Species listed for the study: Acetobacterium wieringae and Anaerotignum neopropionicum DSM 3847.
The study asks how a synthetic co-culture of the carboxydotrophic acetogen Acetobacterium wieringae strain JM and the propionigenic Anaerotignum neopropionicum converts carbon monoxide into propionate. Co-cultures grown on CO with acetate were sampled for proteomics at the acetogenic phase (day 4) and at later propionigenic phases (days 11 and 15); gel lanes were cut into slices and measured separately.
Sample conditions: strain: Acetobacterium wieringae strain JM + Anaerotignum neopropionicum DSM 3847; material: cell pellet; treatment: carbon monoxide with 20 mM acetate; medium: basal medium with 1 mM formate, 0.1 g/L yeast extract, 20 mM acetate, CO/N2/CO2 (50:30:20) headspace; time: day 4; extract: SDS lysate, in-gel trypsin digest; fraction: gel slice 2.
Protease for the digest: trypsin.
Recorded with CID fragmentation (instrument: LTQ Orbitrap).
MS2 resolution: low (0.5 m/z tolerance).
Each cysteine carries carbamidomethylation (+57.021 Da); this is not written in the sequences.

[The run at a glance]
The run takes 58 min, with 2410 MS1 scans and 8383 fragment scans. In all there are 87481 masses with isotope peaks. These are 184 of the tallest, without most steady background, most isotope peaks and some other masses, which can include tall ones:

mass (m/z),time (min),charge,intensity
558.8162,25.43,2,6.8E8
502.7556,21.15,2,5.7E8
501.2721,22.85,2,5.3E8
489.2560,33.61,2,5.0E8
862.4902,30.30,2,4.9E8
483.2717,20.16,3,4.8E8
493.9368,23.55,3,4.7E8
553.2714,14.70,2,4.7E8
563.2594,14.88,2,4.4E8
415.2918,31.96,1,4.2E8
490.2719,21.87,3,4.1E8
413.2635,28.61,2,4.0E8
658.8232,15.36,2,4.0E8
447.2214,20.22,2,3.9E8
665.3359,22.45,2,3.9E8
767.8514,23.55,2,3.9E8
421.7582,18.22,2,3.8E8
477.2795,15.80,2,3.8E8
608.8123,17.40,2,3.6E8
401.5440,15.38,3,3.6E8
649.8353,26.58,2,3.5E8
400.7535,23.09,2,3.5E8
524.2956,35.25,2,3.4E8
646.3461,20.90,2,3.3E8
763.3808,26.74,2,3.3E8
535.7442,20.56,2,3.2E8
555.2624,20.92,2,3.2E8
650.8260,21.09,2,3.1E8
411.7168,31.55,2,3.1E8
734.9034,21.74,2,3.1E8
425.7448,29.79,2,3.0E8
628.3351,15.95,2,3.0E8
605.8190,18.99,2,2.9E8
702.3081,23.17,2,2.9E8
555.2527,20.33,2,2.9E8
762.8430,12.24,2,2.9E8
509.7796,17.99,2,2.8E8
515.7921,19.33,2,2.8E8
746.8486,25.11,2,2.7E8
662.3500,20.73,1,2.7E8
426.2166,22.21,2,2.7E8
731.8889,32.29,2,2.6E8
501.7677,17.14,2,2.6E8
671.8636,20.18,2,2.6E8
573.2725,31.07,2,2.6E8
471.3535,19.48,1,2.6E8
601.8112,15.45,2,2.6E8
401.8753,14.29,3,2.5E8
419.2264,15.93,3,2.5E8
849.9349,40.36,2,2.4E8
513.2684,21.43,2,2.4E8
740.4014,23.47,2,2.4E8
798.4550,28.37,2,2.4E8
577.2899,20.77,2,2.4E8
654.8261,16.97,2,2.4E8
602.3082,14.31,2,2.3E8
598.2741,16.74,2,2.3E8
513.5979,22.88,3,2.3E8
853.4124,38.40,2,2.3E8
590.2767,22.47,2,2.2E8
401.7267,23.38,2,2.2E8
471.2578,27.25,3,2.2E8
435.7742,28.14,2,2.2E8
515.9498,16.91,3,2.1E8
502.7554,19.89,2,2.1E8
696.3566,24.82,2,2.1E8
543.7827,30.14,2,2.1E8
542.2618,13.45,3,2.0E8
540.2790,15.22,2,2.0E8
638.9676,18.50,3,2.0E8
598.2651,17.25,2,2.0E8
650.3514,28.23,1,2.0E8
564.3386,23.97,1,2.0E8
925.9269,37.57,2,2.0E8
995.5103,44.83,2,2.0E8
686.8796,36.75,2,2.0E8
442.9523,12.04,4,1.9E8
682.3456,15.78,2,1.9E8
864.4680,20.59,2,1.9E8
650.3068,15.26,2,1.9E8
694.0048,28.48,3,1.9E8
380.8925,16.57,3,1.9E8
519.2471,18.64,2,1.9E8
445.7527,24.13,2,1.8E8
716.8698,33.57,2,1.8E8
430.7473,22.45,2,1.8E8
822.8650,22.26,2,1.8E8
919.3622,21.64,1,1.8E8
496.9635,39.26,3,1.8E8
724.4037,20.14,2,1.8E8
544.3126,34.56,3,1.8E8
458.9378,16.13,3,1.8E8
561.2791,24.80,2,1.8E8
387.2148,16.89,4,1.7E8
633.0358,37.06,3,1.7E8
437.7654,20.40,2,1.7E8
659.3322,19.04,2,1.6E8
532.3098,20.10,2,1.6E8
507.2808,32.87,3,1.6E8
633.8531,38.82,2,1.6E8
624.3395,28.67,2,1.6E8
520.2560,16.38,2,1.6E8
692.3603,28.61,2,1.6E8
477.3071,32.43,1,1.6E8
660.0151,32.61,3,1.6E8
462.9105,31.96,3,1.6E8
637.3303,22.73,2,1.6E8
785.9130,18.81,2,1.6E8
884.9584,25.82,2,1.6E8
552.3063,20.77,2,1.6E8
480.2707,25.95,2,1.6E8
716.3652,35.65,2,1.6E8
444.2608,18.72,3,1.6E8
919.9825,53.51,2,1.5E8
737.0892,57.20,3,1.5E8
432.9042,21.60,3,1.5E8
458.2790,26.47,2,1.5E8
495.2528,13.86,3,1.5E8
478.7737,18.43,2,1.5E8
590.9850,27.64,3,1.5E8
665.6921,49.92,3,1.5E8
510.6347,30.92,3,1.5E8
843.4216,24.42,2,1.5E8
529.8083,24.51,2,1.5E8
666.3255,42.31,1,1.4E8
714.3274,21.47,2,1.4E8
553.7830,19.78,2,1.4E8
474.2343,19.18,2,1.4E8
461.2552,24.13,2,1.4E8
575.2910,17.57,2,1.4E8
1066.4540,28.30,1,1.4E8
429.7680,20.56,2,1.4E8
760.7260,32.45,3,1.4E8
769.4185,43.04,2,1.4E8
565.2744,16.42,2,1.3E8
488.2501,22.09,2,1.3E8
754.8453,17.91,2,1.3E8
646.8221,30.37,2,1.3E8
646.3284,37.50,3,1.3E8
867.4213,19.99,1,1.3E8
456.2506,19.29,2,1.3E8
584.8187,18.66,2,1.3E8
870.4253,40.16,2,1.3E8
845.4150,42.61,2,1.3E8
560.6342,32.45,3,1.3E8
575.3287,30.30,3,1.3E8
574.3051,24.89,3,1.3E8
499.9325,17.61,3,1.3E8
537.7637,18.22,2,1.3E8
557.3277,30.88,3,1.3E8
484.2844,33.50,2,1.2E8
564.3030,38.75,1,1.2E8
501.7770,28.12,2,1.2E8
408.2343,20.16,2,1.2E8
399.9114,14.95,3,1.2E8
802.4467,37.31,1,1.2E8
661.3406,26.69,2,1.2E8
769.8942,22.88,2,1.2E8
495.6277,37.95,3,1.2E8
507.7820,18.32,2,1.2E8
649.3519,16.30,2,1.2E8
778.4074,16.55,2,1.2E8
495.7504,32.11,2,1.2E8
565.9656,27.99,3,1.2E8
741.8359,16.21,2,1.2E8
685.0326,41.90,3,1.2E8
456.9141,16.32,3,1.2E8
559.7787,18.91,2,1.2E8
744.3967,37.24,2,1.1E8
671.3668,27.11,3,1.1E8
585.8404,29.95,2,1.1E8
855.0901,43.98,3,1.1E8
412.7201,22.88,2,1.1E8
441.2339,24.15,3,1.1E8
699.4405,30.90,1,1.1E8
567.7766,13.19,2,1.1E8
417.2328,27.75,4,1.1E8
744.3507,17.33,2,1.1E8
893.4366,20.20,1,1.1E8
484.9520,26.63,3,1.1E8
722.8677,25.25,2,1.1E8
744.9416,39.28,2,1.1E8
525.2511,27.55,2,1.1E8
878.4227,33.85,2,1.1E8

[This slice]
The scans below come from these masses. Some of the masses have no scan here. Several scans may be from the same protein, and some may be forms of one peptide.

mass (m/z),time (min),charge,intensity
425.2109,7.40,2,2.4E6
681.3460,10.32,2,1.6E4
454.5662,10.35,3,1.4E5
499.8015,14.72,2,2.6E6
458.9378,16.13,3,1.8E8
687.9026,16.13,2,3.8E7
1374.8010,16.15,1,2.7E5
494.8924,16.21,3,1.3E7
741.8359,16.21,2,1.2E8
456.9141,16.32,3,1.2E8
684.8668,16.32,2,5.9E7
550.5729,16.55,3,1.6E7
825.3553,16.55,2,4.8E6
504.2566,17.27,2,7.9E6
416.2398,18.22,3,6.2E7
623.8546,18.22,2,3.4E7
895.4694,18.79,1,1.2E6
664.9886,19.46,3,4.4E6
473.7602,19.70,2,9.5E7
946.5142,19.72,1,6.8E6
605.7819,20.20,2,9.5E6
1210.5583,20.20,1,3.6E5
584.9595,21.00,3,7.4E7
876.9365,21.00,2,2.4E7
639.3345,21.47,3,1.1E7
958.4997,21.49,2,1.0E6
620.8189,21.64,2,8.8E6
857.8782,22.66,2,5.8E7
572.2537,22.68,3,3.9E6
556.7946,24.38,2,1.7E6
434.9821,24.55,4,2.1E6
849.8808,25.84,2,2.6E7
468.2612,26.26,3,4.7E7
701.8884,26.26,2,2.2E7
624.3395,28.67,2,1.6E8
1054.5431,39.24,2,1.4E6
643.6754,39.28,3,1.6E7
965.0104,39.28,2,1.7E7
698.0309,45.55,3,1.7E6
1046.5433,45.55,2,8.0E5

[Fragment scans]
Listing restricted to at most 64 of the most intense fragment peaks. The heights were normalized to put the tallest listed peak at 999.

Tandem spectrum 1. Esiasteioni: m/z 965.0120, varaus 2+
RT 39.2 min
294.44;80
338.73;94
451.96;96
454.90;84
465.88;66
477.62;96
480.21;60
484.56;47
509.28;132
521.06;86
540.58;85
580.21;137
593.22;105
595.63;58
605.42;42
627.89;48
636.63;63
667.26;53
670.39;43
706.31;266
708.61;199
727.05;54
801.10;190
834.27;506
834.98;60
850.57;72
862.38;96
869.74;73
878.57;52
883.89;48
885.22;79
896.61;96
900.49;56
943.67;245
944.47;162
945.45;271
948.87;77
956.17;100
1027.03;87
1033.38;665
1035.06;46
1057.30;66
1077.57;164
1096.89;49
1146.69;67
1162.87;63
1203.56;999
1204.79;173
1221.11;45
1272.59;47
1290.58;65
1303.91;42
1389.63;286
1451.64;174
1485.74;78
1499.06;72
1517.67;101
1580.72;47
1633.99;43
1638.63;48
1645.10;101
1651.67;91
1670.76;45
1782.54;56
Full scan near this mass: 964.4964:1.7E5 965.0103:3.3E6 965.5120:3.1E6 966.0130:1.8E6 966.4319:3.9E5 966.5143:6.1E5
Putative IDs: {"IGIGAQSVGIAQGAIDEAMK": "confident"}
From: Acyl-CoA dehydrogenase (acdA_1, A0A136WBL6, Anaerotignum neopropionicum)
Annotation: 1203.56: y12; 1033.38: y10; 834.27: y8; 1389.63: y14; 945.45: y9-NH3; 706.31: y6; 1451.64: b16; 1077.57: b12-H2O; 593.22: y5; 1517.67: y15; 956.17: prec-H2O++; 896.61: b10; 1651.67: b18; 878.57: b10-H2O; 1580.72: b17

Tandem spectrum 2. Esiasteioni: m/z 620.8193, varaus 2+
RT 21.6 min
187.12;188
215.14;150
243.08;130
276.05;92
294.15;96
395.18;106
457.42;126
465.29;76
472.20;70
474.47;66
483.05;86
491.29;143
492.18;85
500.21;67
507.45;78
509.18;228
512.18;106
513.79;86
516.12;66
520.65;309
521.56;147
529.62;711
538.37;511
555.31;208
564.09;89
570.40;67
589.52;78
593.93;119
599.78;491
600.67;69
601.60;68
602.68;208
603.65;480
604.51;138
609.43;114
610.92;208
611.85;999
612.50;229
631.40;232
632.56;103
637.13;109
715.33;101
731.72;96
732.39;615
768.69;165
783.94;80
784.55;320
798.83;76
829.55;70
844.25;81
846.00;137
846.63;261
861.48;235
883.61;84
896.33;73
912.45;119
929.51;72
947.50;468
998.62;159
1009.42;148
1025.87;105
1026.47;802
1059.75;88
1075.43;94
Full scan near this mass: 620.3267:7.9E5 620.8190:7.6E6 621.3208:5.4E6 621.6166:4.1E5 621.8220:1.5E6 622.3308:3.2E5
Putative IDs: {"TINKFQNTQF": "confident"}
From: Acyl-CoA dehydrogenase (acdA_1, A0A136WBL6, Anaerotignum neopropionicum)
Annotation: 611.85: prec-H2O++; 1026.47: y8; 732.39: b6; 538.37: b9++; 947.50: b8; 784.55: y6; 509.18: y4; 187.12: a2; 215.14: b2; 1009.42: y8-NH3; 457.42: b4; 912.45: y7; 395.18: y3; 715.33: b6-NH3; 294.15: y2; 1075.43: b9; 276.05: y2-H2O; 513.79: y8++; 465.29: b8-H2O++; 929.51: b8-H2O; 829.55: b7-NH3; 570.40: y9++; 474.47: b8++

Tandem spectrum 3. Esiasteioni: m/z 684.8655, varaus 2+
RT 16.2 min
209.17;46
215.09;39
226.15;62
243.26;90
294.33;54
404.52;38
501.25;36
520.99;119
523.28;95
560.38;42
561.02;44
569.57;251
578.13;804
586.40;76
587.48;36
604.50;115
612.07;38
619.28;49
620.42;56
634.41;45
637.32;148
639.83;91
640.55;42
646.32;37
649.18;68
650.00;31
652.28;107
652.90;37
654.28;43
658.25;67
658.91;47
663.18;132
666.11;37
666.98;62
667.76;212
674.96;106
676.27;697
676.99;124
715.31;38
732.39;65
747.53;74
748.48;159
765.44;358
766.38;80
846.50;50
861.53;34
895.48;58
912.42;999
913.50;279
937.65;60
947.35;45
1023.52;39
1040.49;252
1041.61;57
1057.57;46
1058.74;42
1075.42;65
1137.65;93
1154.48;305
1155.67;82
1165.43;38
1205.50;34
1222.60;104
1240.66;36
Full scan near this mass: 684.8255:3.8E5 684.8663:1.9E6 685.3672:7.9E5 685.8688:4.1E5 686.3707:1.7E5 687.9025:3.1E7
Compared with scan 2, the neutral mass is about 128.09 Da heavier. The peaks in common include scan 2's b2, b6, b8 and b9. Moved by the same mass: scan 2's y3 to 523.28 (y4 here), y4 to 637.32 (y5 here), y6 to 912.42 (y7 here), y7 to 1040.49 (y8 here), y8 to 1154.48 (y9 here).
Putative IDs: {"TINKFQNTQFK": "confident"}
From: Acyl-CoA dehydrogenase (acdA_1, A0A136WBL6, Anaerotignum neopropionicum)
Annotation: 912.42: y7; 578.13: y9++; 676.27: prec-H2O++; 765.44: y6; 1154.48: y9; 913.50: y7 13C; 1040.49: y8; 637.32: y5; 520.99: y8++; 604.50: b5; 1222.60: b10; 523.28: y4; 1137.65: y9-NH3; 1155.67: y9 13C; 766.38: y6 13C; 586.40: b5-H2O; 732.39: b6; 1075.42: b9; 895.48: y7-NH3; 1041.61: y8 13C; 846.50: b7; 619.28: y5-H2O; 1057.57: b9-H2O; 634.41: y10++; 947.35: b8; 1023.52: y8-NH3; 215.09: b2; 715.31: b6-NH3; 587.48: b5-H2O 13C; 1205.50: b10-NH3

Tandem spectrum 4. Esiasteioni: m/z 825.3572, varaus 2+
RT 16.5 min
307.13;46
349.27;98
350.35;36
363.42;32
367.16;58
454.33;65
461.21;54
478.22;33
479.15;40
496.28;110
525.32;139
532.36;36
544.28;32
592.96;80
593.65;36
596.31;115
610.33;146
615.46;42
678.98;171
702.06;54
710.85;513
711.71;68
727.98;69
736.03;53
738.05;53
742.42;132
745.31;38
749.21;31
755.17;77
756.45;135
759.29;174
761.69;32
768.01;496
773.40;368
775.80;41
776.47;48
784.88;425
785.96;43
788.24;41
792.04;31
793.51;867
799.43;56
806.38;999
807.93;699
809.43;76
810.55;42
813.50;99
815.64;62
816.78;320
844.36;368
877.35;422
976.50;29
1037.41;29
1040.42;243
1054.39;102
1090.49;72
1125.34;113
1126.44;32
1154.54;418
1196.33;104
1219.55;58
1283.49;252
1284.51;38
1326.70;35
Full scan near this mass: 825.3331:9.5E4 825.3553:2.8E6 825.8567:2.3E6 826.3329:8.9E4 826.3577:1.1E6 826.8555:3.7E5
Putative IDs: {"DNHENYAPLAAM[Oxidation]CK": "confident"}
From: Acyl-CoA dehydrogenase (acdA_1, A0A136WBL6, Anaerotignum neopropionicum)
Annotation: 806.38: y7; 710.85: y12++; 768.01: y13++; 877.35: y8; 1154.54: y10; 773.40: b6; 844.36: b7; 816.78: prec-H2O++; 1283.49: y11; 1040.42: y9; 610.33: b5; 525.32: y4; 756.45: b6-NH3; 596.31: y5; 1125.34: b10; 496.28: b4; 1196.33: b11; 1054.39: b9; 349.27: b3-H2O; 755.17: b6-H2O; 454.33: y3; 367.16: b3; 307.13: y2; 479.15: b4-NH3; 1284.51: y11 13C; 745.31: a6; 478.22: b4-H2O; 1126.44: b10 13C; 1037.41: b9-NH3

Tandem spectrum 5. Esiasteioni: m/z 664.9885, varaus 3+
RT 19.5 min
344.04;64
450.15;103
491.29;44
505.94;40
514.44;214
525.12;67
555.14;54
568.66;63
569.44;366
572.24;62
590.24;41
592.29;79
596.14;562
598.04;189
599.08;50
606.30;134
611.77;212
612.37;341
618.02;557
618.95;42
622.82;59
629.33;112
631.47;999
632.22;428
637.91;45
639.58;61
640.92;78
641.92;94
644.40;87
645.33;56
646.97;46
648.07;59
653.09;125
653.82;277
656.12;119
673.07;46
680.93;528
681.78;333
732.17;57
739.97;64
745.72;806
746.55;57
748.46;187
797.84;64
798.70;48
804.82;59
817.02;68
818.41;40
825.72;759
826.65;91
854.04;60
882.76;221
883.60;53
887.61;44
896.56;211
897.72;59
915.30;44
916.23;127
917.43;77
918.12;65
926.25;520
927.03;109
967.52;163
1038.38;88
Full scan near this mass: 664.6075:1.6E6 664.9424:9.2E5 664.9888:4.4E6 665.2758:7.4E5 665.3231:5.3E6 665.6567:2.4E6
Putative IDs: {"AASNCEVAYENVRVPASR": "confident"}
From: Acyl-CoA dehydrogenase (acdA_1, A0A136WBL6, Anaerotignum neopropionicum)
Annotation: 631.47: y11++; 745.72: y13++; 825.72: y14++; 596.14: y10++; 618.02: y16+++; 680.93: y12++; 926.25: y16++; 882.76: y15++; 514.44: y9++; 344.04: b4; 732.17: b7

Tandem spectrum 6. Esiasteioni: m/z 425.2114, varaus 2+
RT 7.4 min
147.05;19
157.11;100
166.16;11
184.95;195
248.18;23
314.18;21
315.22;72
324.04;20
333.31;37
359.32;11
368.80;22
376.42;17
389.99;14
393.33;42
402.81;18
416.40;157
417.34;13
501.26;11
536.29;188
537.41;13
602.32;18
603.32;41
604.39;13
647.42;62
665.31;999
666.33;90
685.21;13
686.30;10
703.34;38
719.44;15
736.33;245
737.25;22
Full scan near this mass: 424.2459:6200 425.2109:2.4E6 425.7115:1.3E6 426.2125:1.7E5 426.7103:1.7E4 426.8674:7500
Putative IDs: {"LAECQTK": "confident"}
From: Acyl-CoA dehydrogenase (acdA_1, A0A136WBL6, Anaerotignum neopropionicum)
Annotation: 665.31: y5; 736.33: y6; 184.95: b2; 536.29: y4; 416.40: prec-H2O++; 157.11: a2; 666.33: y5 13C; 647.42: y5-H2O; 703.34: b6; 333.31: y5++; 248.18: y2; 368.80: y6++; 737.25: y6 13C; 314.18: b3; 602.32: b5; 537.41: y4 13C

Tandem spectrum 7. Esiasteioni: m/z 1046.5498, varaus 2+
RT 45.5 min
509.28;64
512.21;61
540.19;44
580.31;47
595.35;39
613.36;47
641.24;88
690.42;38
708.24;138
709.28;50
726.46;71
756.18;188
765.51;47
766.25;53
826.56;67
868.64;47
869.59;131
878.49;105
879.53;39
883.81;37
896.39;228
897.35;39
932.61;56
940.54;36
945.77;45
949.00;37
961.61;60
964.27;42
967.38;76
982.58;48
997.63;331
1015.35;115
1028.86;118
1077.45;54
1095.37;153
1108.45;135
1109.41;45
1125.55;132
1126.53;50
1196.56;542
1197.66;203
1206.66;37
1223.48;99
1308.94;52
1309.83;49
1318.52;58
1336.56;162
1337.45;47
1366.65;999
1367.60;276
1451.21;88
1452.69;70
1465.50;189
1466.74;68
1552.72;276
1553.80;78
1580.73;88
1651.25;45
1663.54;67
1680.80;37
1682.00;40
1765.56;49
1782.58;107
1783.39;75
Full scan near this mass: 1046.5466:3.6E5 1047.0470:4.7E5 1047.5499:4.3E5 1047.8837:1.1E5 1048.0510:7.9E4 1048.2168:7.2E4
Relative to scan 1, this peptide measures about 163.08 Da heavier. Recurring here: that scan's b10 and b17. Moved by the same mass: scan 1's y5 to 756.18 (y6 here), y6 to 869.59 (y7 here), y8 to 997.63 (y9 here), y10 to 1196.56 (y11 here), y12 to 1366.65 (y13 here).
Putative IDs: {"IGIGAQSVGIAQGAIDEAMKY": "probable"}
From: Acyl-CoA dehydrogenase (acdA_1, A0A136WBL6, Anaerotignum neopropionicum)
Annotation: 1366.65: y13; 1196.56: y11; 997.63: y9; 1552.72: y15; 1367.60: y13 13C; 896.39: b10; 1197.66: y11 13C; 1465.50: y14; 756.18: y6; 1336.56: b15; 1095.37: b12; 708.24: b8-H2O; 1108.45: y10-NH3; 1125.55: y10; 869.59: y7; 1782.58: b19; 878.49: b10-H2O; 1223.48: b14; 641.24: y5; 1580.73: b17; 1553.80: y15 13C; 967.38: b11; 1783.39: b19 13C; 726.46: b8; 961.61: y19++; 1318.52: b15-H2O; 1077.45: b12-H2O; 766.25: b9-NH3; 1126.53: y10 13C; 765.51: b9-H2O; 1337.45: b15 13C; 1109.41: y10-NH3 13C; 540.19: b6; 1682.00: y16 13C; 897.35: b10 13C; 1206.66: b14-NH3; 1680.80: y16; 940.54: y8

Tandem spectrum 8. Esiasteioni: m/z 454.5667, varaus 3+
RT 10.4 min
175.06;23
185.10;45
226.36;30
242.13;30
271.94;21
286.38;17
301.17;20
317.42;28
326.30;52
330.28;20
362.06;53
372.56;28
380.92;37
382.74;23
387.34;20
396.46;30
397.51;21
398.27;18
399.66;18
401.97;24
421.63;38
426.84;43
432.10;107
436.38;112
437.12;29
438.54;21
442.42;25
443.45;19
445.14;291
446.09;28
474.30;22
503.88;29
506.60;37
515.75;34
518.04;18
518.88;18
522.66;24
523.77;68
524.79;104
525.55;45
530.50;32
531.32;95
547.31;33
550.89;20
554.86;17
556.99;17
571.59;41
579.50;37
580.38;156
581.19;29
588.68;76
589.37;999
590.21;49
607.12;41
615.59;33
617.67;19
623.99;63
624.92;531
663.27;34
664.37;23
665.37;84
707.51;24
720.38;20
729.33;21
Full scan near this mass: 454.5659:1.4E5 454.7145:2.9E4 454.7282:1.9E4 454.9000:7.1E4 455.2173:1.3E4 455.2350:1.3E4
Relative to scan 6, this peptide measures about 512.27 Da heavier. The peaks in common include scan 6's b2. Shifted by that mass, divided by the ion's charge: that scan's y5++ to 589.37 (y10++ here), y6++ to 624.92 (y11++ here).
Putative IDs: {"LAECQTKVDAAR": "confident"}
From: Acyl-CoA dehydrogenase (acdA_1, A0A136WBL6, Anaerotignum neopropionicum)
Annotation: 589.37: y10++; 624.92: y11++; 445.14: y8++; 580.38: y10-H2O++; 432.10: y4; 524.79: y9++; 531.32: y5; 185.10: b2; 175.06: y1; 474.30: b4

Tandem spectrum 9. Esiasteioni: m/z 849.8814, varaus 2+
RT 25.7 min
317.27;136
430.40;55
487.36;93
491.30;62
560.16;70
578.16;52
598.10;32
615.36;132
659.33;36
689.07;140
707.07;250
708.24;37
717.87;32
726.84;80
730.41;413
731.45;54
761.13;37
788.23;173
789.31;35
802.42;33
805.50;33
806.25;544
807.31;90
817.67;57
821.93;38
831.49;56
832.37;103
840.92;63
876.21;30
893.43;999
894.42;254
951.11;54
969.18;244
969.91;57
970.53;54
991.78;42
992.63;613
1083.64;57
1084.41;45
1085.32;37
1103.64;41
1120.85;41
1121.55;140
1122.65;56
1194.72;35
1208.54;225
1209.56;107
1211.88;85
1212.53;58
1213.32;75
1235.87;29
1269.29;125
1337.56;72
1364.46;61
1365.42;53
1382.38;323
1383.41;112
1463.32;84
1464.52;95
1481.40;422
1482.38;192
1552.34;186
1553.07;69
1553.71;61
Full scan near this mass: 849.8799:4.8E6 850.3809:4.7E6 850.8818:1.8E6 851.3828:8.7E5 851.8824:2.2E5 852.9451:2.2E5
Putative IDs: {"DMDESEVYDQGLVAK": "confident"}
From: Acyl-CoA dehydrogenase (acdA_1, A0A136WBL6, Anaerotignum neopropionicum)
Annotation: 893.43: y8; 992.63: y9; 806.25: b7; 1481.40: b13; 730.41: y7; 1382.38: b12; 894.42: y8 13C; 707.07: b6; 969.18: b8; 1208.54: y11; 1482.38: b13 13C; 788.23: b7-H2O; 689.07: b6-H2O; 1121.55: y10; 317.27: y3; 615.36: y6; 1269.29: b11; 1383.41: b12 13C; 1209.56: y11 13C; 1464.52: b13-NH3; 487.36: y5; 807.31: b7 13C; 726.84: y13++; 1337.56: y12; 560.16: b5-H2O; 840.92: prec-H2O++; 491.30: b4; 1364.46: b12-H2O; 1212.53: b10; 1122.65: y10 13C; 430.40: y4; 731.45: y7 13C; 578.16: b5; 1103.64: y10-H2O; 708.24: b6 13C; 789.31: b7-H2O 13C

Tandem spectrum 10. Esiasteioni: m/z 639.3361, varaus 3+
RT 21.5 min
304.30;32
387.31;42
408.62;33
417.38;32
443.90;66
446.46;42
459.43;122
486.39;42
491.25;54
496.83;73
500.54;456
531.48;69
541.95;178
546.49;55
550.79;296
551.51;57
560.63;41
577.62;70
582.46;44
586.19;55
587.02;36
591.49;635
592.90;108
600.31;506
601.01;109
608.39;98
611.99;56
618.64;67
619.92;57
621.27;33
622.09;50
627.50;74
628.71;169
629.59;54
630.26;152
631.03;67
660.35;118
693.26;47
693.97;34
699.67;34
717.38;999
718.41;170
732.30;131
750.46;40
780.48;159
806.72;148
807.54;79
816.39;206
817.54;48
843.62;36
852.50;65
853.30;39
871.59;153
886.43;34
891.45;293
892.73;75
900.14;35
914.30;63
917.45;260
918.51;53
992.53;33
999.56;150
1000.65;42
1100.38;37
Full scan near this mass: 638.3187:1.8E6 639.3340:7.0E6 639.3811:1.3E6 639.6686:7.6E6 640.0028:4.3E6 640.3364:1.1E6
Putative IDs: {"VLDRTM[Oxidation]PGITVGENIER": "confident"}
From: Acyl-CoA dehydrogenase (acdA_1, A0A136WBL6, Anaerotignum neopropionicum)
Annotation: 717.38: y6; 591.49: b11-H2O++; 600.31: b11++; 500.54: b9++; 550.79: b10++; 917.45: y8; 816.39: y7; 541.95: b10-H2O++; 718.41: y6 13C; 628.71: b12++; 871.59: b16++; 999.56: b9; 806.72: b15++; 732.30: b6; 459.43: y8++; 660.35: y5; 592.90: y11++; 443.90: b8++; 852.50: y15++; 918.51: y8 13C; 817.54: y7 13C; 1000.65: b9 13C; 750.46: b14++; 886.43: b8; 417.38: y3; 304.30: y2

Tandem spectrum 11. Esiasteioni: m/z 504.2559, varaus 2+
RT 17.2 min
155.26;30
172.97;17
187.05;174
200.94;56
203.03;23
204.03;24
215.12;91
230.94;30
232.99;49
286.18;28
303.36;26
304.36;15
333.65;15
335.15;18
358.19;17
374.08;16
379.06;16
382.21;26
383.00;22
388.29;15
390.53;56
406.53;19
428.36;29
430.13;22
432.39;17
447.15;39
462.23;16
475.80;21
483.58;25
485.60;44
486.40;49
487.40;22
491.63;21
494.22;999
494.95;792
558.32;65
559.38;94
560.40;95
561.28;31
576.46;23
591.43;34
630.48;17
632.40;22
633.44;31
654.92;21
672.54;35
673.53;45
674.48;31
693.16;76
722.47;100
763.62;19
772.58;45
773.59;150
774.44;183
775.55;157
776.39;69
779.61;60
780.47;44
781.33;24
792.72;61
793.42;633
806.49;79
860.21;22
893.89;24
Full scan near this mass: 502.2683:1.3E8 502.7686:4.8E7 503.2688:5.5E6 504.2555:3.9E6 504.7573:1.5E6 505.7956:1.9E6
Putative IDs: {"TLAMEEVSK": "confident"}
From: Acyl-CoA dehydrogenase (acdA_1, A0A136WBL6, Anaerotignum neopropionicum)
Annotation: 494.95: prec-H2O++; 793.42: y7; 774.44: b7; 187.05: a2; 722.47: y6; 215.12: b2; 591.43: y5; 286.18: b3

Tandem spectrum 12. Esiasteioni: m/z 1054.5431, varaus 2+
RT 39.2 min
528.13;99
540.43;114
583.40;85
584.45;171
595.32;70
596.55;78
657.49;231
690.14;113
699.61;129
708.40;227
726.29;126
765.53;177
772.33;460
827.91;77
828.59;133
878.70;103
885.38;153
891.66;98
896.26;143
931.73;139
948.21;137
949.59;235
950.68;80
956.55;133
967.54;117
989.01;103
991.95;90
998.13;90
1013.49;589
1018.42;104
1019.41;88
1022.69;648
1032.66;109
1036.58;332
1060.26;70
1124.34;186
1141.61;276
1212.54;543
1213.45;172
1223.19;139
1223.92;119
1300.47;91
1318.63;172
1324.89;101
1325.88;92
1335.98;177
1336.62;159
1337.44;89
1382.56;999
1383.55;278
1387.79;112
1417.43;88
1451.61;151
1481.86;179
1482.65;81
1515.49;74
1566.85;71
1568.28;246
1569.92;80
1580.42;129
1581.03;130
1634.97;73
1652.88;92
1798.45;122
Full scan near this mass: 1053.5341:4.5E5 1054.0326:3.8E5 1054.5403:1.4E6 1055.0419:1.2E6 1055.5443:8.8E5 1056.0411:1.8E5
Against scan 7, the neutral mass is about 15.99 Da heavier. Recurring here: scan 7's b6, b8, b11 and b15. Moved by the same mass: scan 7's y5 to 657.49, y6 to 772.33, y7 to 885.38, y8 to 956.55, y9 to 1013.49.
Putative IDs: {"IGIGAQSVGIAQGAIDEAM[Oxidation]KY": "confident"}
From: Acyl-CoA dehydrogenase (acdA_1, A0A136WBL6, Anaerotignum neopropionicum)
Annotation: 1382.56: y13; 1013.49: y9; 1212.54: y11; 772.33: y6; 1383.55: y13 13C; 1141.61: y10; 949.59: b11-H2O; 657.49: y5; 708.40: b8-H2O; 1481.86: y14; 765.53: b9-H2O; 1318.63: b15-H2O; 1213.45: y11 13C; 1336.62: b15; 885.38: y7; 1451.61: b16; 956.55: y8; 726.29: b8; 967.54: b11; 540.43: b6; 528.13: y4; 998.13: y20++; 1337.44: b15 13C; 950.68: b11-H2O 13C; 1634.97: b18-NH3

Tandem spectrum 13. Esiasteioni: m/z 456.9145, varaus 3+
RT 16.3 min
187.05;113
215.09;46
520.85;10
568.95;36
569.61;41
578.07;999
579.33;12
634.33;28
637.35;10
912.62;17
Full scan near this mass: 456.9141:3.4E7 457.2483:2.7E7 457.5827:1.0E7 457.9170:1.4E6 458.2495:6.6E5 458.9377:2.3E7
The same neutral mass as scan 3, in a different charge state and at about the same time. Recurring here: that scan's b2, y5, y7, y9++ and y10++.
Putative IDs: {"TINKFQNTQFK": "confident"}
From: Acyl-CoA dehydrogenase (acdA_1, A0A136WBL6, Anaerotignum neopropionicum)
Annotation: 578.07: y9++; 187.05: a2; 215.09: b2; 568.95: y9-H2O++; 634.33: y10++; 912.62: y7; 637.35: y5

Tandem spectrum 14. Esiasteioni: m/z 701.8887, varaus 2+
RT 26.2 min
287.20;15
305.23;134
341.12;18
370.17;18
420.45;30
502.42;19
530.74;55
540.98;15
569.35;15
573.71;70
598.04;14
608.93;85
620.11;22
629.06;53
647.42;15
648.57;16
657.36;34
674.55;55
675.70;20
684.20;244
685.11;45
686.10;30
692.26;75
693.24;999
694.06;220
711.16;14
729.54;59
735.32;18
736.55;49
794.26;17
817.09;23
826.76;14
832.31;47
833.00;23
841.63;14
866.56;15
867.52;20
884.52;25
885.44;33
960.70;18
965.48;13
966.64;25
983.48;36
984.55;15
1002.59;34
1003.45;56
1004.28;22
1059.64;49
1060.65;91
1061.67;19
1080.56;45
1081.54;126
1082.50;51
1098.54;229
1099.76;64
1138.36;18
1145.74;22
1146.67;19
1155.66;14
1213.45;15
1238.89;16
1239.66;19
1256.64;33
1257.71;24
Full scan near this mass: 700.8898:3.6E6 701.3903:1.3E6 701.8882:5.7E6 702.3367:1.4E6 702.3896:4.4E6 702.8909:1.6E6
Putative IDs: {"QEFLRPLVDGTK": "confident"}
From: Acyl-CoA dehydrogenase (acdA_1, A0A136WBL6, Anaerotignum neopropionicum)
Annotation: 693.24: prec-H2O++; 1098.54: b9; 305.23: y3; 1081.54: b9-NH3; 729.54: y7; 674.55: b5; 1082.50: b9-NH3 13C; 1080.56: b9-H2O; 983.48: b8; 657.36: b5-NH3; 885.44: y8; 420.45: y4; 884.52: b7; 966.64: b8-NH3; 1145.74: y10; 675.70: b5 13C; 1146.67: y10 13C; 984.55: b8 13C

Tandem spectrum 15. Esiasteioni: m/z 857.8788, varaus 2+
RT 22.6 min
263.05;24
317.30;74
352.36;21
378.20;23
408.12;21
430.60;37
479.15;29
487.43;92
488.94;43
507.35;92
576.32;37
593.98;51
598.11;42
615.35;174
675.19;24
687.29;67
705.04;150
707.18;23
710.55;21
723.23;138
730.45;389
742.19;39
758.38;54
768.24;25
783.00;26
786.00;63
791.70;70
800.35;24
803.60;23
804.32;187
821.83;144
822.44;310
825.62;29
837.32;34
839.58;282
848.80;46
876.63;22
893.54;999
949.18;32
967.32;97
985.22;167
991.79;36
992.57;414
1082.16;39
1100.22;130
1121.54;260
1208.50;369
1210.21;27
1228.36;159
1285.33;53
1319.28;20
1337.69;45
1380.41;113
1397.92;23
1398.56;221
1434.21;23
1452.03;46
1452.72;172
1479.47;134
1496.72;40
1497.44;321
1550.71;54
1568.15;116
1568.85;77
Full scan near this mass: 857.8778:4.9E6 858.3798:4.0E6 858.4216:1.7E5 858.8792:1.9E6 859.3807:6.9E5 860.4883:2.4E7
Against scan 9, this peptide measures about 15.99 Da heavier. The peaks in common include scan 9's y5, y6, y7, y8, y9, y10, y11 and y12. Moved by the same mass: that scan's b4 to 507.35, b6 to 723.23, b7 to 822.44, b8 to 985.22, b10 to 1228.36.
Putative IDs: {"DM[Oxidation]DESEVYDQGLVAK": "confident"}
From: Acyl-CoA dehydrogenase (acdA_1, A0A136WBL6, Anaerotignum neopropionicum)
Annotation: 893.54: y8; 992.57: y9; 730.45: y7; 1208.50: y11; 1497.44: b13; 822.44: b7; 1121.54: y10; 1398.56: b12; 804.32: b7-H2O; 615.35: y6; 1452.72: y13; 985.22: b8; 1228.36: b10; 705.04: b6-H2O; 723.23: b6; 1479.47: b13-H2O; 1100.22: b9; 1380.41: b12-H2O; 967.32: b8-H2O; 507.35: b4; 487.43: y5; 1568.85: b14; 317.30: y3; 1550.71: b14-H2O; 1285.33: b11; 848.80: prec-H2O++; 1337.69: y12; 576.32: b5-H2O; 479.15: a4; 800.35: y14++; 263.05: b2; 378.20: b3

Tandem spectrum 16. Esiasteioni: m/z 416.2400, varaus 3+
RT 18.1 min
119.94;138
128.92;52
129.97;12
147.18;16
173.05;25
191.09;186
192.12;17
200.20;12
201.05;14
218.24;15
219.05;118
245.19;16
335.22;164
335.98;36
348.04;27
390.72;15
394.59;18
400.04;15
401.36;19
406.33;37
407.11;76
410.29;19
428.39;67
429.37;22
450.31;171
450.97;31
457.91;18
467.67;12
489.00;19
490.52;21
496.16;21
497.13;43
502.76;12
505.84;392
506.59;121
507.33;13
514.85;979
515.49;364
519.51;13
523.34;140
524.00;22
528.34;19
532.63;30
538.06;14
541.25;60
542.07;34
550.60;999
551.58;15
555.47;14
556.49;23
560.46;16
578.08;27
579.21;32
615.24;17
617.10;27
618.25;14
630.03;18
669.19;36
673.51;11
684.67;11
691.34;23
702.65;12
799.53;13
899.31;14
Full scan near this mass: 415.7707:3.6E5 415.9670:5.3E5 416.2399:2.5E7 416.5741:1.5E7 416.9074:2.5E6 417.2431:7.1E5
Putative IDs: {"FAETEIKPIAK": "confident"}
From: Acyl-CoA dehydrogenase (acdA_1, A0A136WBL6, Anaerotignum neopropionicum)
Annotation: 550.60: y10++ or b10++; 514.85: y9++; 505.84: y9-H2O++; 515.49: b9++; 191.09: a2; 335.22: y6++; 119.94: F immonium; 219.05: b2; 428.39: y4; 541.25: y10-H2O++; 348.04: b3; 578.08: b5; 556.49: y5; 691.34: b6; 429.37: y4 13C

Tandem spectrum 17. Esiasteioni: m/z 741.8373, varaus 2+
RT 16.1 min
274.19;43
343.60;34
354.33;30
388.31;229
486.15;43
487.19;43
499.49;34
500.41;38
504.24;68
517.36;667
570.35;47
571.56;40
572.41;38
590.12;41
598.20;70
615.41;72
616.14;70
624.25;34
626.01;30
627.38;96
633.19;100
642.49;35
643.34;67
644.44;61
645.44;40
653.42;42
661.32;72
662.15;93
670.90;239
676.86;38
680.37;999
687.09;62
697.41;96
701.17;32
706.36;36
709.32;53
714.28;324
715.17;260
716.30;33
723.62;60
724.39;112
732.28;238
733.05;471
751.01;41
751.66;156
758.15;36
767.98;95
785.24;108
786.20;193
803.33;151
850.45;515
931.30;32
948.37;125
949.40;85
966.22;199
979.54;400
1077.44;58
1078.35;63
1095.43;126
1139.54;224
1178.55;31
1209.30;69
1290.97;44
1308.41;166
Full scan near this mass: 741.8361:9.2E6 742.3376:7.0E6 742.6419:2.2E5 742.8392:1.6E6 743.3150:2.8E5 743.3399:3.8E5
Compared with scan 5, this peptide measures about 510.28 Da lighter. The peaks in common include that scan's b7. Shifted by that mass, divided by the ion's charge: scan 5's y14++ to 570.35 (y9++ here), y15++ to 627.38 (y10++ here), y16++ to 670.90 (y11++ here).
Putative IDs: {"AASNCEVAYENVR": "confident"}
From: Acyl-CoA dehydrogenase (acdA_1, A0A136WBL6, Anaerotignum neopropionicum)
Annotation: 680.37: y5; 517.36: y4; 850.45: y7; 733.05: prec-H2O++; 979.54: y8; 714.28: b7-H2O; 670.90: y11++; 732.28: b7; 388.31: y3; 1139.54: y9; 803.33: b8; 1095.43: b10; 948.37: b9-H2O; 785.24: b8-H2O; 633.19: b6; 697.41: y12-H2O++; 627.38: y10++; 616.14: b6-NH3; 504.24: b5; 1078.35: b10-NH3; 1077.44: b10-H2O; 570.35: y9++; 486.15: b5-H2O; 274.19: y2; 706.36: y12++

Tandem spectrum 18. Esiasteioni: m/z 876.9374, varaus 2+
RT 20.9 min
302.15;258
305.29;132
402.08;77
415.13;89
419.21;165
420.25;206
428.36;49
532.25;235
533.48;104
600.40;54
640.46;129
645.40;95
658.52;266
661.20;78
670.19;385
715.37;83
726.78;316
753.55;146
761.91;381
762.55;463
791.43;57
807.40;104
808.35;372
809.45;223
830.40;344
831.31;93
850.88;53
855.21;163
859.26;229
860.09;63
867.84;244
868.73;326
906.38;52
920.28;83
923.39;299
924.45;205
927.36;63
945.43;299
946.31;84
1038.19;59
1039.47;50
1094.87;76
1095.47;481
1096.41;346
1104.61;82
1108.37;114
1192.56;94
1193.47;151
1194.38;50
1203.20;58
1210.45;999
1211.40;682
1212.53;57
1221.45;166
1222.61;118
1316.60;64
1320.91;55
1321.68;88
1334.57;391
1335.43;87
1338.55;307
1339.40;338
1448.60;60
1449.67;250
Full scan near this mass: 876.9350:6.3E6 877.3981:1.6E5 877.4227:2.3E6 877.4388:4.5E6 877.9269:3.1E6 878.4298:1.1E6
Putative IDs: {"TEALKDGDDYIINGTK": "confident"}
From: Acyl-CoA dehydrogenase (acdA_1, A0A136WBL6, Anaerotignum neopropionicum)
Annotation: 1210.45: y11; 1211.40: y11 13C; 1095.47: y10; 1334.57: b12; 670.19: y12++; 761.91: y14++; 808.35: y7; 1096.41: y10 13C; 830.40: b8; 868.73: prec-NH3++; 726.78: y13++; 1338.55: y12; 945.43: b9; 923.39: y8; 302.15: b3; 867.84: prec-H2O++; 532.25: y5; 809.45: y7 13C; 924.45: y8 13C; 1221.45: b11; 419.21: y4; 1193.47: y11-NH3 or a11; 305.29: y3; 1222.61: b11 13C; 1108.37: b10; 645.40: y6; 1192.56: y11-H2O; 831.31: b8 13C; 415.13: b4; 1335.43: b12 13C; 946.31: b9 13C; 715.37: b7; 402.08: y4-NH3; 1316.60: b12-H2O; 927.36: b9-H2O; 1448.60: b13; 791.43: y7-NH3; 906.38: y8-NH3

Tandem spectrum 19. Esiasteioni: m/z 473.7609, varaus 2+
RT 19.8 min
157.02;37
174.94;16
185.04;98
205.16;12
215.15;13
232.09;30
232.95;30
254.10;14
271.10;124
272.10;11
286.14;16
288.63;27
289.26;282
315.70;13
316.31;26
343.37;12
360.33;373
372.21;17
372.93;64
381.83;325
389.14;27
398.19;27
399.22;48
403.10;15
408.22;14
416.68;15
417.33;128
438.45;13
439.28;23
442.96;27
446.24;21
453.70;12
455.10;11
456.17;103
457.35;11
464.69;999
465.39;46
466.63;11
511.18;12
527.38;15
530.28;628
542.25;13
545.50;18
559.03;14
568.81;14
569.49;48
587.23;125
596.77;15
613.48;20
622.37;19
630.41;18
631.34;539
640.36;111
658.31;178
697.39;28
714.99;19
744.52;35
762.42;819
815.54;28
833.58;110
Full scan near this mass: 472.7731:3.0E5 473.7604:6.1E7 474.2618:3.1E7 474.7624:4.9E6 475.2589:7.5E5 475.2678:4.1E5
Putative IDs: {"IAMTGLAGGR": "confident"}
From: Acyl-CoA dehydrogenase (acdA_1, A0A136WBL6, Anaerotignum neopropionicum)
Annotation: 464.69: prec-H2O++; 762.42: y8; 530.28: y6; 631.34: y7; 360.33: y4; 381.83: y8++; 289.26: y3; 658.31: b7; 417.33: b4 or y9++; 587.23: b6; 271.10: y3-H2O; 640.36: b7-H2O; 833.58: y9; 456.17: b5-H2O or y5-NH3; 185.04: b2; 399.22: b4-H2O; 569.49: b6-H2O; 232.09: y2; 815.54: y9-H2O; 697.39: b8-H2O; 389.14: a4; 446.24: a5

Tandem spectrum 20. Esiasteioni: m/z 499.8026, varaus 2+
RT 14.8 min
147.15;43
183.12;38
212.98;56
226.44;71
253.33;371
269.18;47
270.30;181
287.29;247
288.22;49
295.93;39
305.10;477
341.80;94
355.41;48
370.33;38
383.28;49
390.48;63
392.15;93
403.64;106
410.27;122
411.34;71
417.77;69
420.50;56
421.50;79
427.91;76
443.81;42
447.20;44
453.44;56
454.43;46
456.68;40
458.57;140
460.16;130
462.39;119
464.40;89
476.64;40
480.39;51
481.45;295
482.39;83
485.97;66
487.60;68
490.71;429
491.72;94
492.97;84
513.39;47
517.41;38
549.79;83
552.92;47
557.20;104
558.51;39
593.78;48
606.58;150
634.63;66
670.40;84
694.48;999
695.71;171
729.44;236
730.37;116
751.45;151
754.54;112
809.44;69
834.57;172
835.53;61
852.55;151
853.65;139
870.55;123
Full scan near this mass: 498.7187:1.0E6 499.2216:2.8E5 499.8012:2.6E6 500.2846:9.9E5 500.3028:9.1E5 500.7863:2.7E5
Against scan 14, the neutral mass is about 404.17 Da lighter. The peaks in common include that scan's y3 and y7. Moved by the same mass: scan 14's b5 to 270.30 (b2 here), b7 to 480.39 (b4 here), b9 to 694.48 (b6 here).
Putative IDs: {"LRPLVDGTK": "confident"}
From: Acyl-CoA dehydrogenase (acdA_1, A0A136WBL6, Anaerotignum neopropionicum)
Annotation: 694.48: b6; 305.10: y3; 490.71: prec-H2O++; 253.33: b2-NH3; 287.29: y3-H2O; 729.44: y7; 270.30: b2; 834.57: b8-H2O; 852.55: b8; 751.45: b7; 462.39: b4-H2O; 730.37: y7 13C; 480.39: b4; 147.15: y1

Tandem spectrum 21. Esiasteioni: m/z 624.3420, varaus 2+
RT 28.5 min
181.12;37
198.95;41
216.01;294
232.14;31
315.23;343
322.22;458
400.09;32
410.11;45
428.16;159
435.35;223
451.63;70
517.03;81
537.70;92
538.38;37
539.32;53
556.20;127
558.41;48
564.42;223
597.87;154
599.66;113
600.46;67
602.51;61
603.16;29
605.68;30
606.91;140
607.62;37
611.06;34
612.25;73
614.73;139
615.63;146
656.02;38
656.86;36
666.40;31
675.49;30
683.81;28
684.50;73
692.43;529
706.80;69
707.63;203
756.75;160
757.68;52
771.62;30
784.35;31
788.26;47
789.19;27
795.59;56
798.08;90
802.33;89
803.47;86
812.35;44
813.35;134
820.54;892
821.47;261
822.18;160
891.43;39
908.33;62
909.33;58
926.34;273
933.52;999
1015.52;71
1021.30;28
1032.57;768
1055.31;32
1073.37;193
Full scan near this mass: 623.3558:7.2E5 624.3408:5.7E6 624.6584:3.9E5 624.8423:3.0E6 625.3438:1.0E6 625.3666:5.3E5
Putative IDs: {"SQVLQQELFR": "confident"}
From: Acyl-CoA dehydrogenase (acdA_1, A0A136WBL6, Anaerotignum neopropionicum)
Annotation: 933.52: y7; 820.54: y6; 1032.57: y8; 692.43: y5; 322.22: y2; 315.23: b3; 216.01: b2; 926.34: b8; 821.47: y6 13C; 435.35: y3; 564.42: y4; 1073.37: b9; 428.16: b4; 615.63: prec-H2O++; 813.35: b7; 556.20: b5; 802.33: y6-H2O; 517.03: y8++; 684.50: b6; 1015.52: y8-NH3; 908.33: b8-H2O; 539.32: b5-NH3; 410.11: b4-H2O; 198.95: b2-NH3; 538.38: b5-H2O; 666.40: b6-H2O; 675.49: y5-NH3

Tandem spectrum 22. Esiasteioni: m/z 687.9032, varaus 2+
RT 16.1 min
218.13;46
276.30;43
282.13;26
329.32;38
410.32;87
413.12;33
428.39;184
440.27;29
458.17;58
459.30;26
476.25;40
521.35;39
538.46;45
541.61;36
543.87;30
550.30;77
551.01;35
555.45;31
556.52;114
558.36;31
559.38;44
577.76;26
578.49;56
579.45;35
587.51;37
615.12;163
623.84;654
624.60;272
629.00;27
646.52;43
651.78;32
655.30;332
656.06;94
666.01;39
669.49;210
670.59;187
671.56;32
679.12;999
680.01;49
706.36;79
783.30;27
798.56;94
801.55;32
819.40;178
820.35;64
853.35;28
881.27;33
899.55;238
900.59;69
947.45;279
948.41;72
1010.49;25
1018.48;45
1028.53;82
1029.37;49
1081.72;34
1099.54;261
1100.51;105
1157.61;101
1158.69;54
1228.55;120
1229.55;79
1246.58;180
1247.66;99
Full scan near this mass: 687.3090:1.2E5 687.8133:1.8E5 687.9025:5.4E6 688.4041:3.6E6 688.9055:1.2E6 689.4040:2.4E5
Against scan 16, this peptide measures about 128.09 Da heavier. Shared peaks include that scan's y4 and y5. Shifted by that mass: scan 16's b3 to 476.25 (b4 here), b5 to 706.36 (b6 here), b6 to 819.40 (b7 here).
Putative IDs: {"KFAETEIKPIAK": "confident"}
From: Acyl-CoA dehydrogenase (acdA_1, A0A136WBL6, Anaerotignum neopropionicum)
Annotation: 679.12: prec-H2O++; 623.84: y11++; 947.45: b8; 1099.54: y10; 899.55: y8; 669.49: y6; 428.39: y4; 1246.58: y11; 819.40: b7; 615.12: b11++ or y11-H2O++; 1228.55: b11; 556.52: y5; 1100.51: y10 13C; 1157.61: b10; 1247.66: y11 13C; 798.56: y7; 410.32: y4-H2O or b7++; 1028.53: y9; 1229.55: b11 13C; 706.36: b6; 550.30: y10++; 948.41: b8 13C; 900.59: y8 13C; 820.35: b7 13C; 458.17: b4-H2O; 1158.69: b10 13C; 1029.37: y9 13C; 218.13: y2; 559.38: b5-H2O; 476.25: b4; 1010.49: y9-H2O

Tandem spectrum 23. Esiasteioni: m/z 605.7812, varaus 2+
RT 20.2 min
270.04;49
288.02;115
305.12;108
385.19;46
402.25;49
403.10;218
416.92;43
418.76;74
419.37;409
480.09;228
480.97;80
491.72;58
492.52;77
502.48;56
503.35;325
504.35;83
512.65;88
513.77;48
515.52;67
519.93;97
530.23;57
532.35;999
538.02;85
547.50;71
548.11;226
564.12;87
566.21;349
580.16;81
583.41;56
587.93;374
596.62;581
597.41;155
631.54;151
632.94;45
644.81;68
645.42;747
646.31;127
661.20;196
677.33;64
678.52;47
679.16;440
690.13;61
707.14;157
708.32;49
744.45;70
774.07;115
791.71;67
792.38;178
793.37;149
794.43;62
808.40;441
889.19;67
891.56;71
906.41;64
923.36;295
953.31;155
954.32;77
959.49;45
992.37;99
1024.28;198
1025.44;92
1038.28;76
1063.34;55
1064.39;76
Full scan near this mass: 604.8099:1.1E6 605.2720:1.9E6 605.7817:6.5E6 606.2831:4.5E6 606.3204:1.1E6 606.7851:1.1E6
Against scan 18, this peptide measures about 542.31 Da lighter. The peaks in common include scan 18's y3, y4, y5, y6, y7 and y8. Shifted by that mass: that scan's b8 to 288.02 (b3 here), b9 to 403.10 (b4 here), b10 to 566.21 (b5 here), b11 to 679.16 (b6 here), b12 to 792.38 (b7 here).
Putative IDs: {"DGDDYIINGTK": "confident"}
From: Acyl-CoA dehydrogenase (acdA_1, A0A136WBL6, Anaerotignum neopropionicum)
Annotation: 532.35: y5; 645.42: y6; 596.62: prec-H2O++; 808.40: y7; 679.16: b6; 419.37: y4; 566.21: b5; 923.36: y8; 548.11: b5-H2O; 403.10: b4; 661.20: b6-H2O; 792.38: b7; 646.31: y6 13C; 288.02: b3; 305.12: y3; 519.93: y9++; 1064.39: b10; 402.25: y4-NH3; 270.04: b3-H2O; 385.19: b4-H2O

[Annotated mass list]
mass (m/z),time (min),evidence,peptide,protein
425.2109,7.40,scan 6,LAECQTK,Acyl-CoA dehydrogenase (A0A136WBL6)
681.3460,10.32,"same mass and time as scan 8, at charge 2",LAECQTKVDAAR,Acyl-CoA dehydrogenase (A0A136WBL6)
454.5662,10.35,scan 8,LAECQTKVDAAR,Acyl-CoA dehydrogenase (A0A136WBL6)
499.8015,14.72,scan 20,LRPLVDGTK,Acyl-CoA dehydrogenase (A0A136WBL6)
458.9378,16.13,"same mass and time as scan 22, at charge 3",KFAETEIKPIAK,Acyl-CoA dehydrogenase (A0A136WBL6)
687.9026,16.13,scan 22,KFAETEIKPIAK,Acyl-CoA dehydrogenase (A0A136WBL6)
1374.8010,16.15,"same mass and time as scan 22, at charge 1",KFAETEIKPIAK,Acyl-CoA dehydrogenase (A0A136WBL6)
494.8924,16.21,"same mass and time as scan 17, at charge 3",AASNCEVAYENVR,Acyl-CoA dehydrogenase (A0A136WBL6)
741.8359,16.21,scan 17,AASNCEVAYENVR,Acyl-CoA dehydrogenase (A0A136WBL6)
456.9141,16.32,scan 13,TINKFQNTQFK,Acyl-CoA dehydrogenase (A0A136WBL6)
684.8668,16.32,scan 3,TINKFQNTQFK,Acyl-CoA dehydrogenase (A0A136WBL6)
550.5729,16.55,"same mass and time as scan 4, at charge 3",DNHENYAPLAAM[Oxidation]CK,Acyl-CoA dehydrogenase (A0A136WBL6)
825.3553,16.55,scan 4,DNHENYAPLAAM[Oxidation]CK,Acyl-CoA dehydrogenase (A0A136WBL6)
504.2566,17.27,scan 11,TLAMEEVSK,Acyl-CoA dehydrogenase (A0A136WBL6)
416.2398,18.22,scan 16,FAETEIKPIAK,Acyl-CoA dehydrogenase (A0A136WBL6)
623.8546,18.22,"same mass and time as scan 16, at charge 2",FAETEIKPIAK,Acyl-CoA dehydrogenase (A0A136WBL6)
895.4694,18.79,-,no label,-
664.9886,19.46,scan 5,AASNCEVAYENVRVPASR,Acyl-CoA dehydrogenase (A0A136WBL6)
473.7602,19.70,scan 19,IAMTGLAGGR,Acyl-CoA dehydrogenase (A0A136WBL6)
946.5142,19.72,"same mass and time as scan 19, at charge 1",IAMTGLAGGR,Acyl-CoA dehydrogenase (A0A136WBL6)
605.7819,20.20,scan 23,DGDDYIINGTK,Acyl-CoA dehydrogenase (A0A136WBL6)
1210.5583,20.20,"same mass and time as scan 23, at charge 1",DGDDYIINGTK,Acyl-CoA dehydrogenase (A0A136WBL6)
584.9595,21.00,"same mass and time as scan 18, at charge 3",TEALKDGDDYIINGTK,Acyl-CoA dehydrogenase (A0A136WBL6)
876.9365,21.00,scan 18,TEALKDGDDYIINGTK,Acyl-CoA dehydrogenase (A0A136WBL6)
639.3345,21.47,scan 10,VLDRTM[Oxidation]PGITVGENIER,Acyl-CoA dehydrogenase (A0A136WBL6)
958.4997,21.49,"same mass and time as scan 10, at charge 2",VLDRTM[Oxidation]PGITVGENIER,Acyl-CoA dehydrogenase (A0A136WBL6)
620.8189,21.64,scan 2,TINKFQNTQF,Acyl-CoA dehydrogenase (A0A136WBL6)
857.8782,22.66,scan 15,DM[Oxidation]DESEVYDQGLVAK,Acyl-CoA dehydrogenase (A0A136WBL6)
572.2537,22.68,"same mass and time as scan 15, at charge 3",DM[Oxidation]DESEVYDQGLVAK,Acyl-CoA dehydrogenase (A0A136WBL6)
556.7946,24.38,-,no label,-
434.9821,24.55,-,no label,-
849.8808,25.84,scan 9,DMDESEVYDQGLVAK,Acyl-CoA dehydrogenase (A0A136WBL6)
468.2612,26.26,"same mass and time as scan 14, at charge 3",QEFLRPLVDGTK,Acyl-CoA dehydrogenase (A0A136WBL6)
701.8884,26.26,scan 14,QEFLRPLVDGTK,Acyl-CoA dehydrogenase (A0A136WBL6)
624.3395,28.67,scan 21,SQVLQQELFR,Acyl-CoA dehydrogenase (A0A136WBL6)
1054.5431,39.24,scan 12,IGIGAQSVGIAQGAIDEAM[Oxidation]KY,Acyl-CoA dehydrogenase (A0A136WBL6)
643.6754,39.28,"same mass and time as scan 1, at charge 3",IGIGAQSVGIAQGAIDEAMK,Acyl-CoA dehydrogenase (A0A136WBL6)
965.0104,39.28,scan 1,IGIGAQSVGIAQGAIDEAMK,Acyl-CoA dehydrogenase (A0A136WBL6)
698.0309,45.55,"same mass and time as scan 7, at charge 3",IGIGAQSVGIAQGAIDEAMKY,Acyl-CoA dehydrogenase (A0A136WBL6)
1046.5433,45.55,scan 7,IGIGAQSVGIAQGAIDEAMKY,Acyl-CoA dehydrogenase (A0A136WBL6)

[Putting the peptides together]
- Scans 1, 2, 3, 4, 5, 6, 7, 8, 9, 10, 11, 12, 13, 14, 15, 16, 17, 18, 19, 20, 21, 22 and 23: 20 peptides of Acyl-CoA dehydrogenase (acdA_1, A0A136WBL6, Anaerotignum neopropionicum). These scans cover residues 8-44, 70-78, 108-119, 139-154, 185-201, 206-223, 234-264, 274-296 and 307-320 of its 379 residues.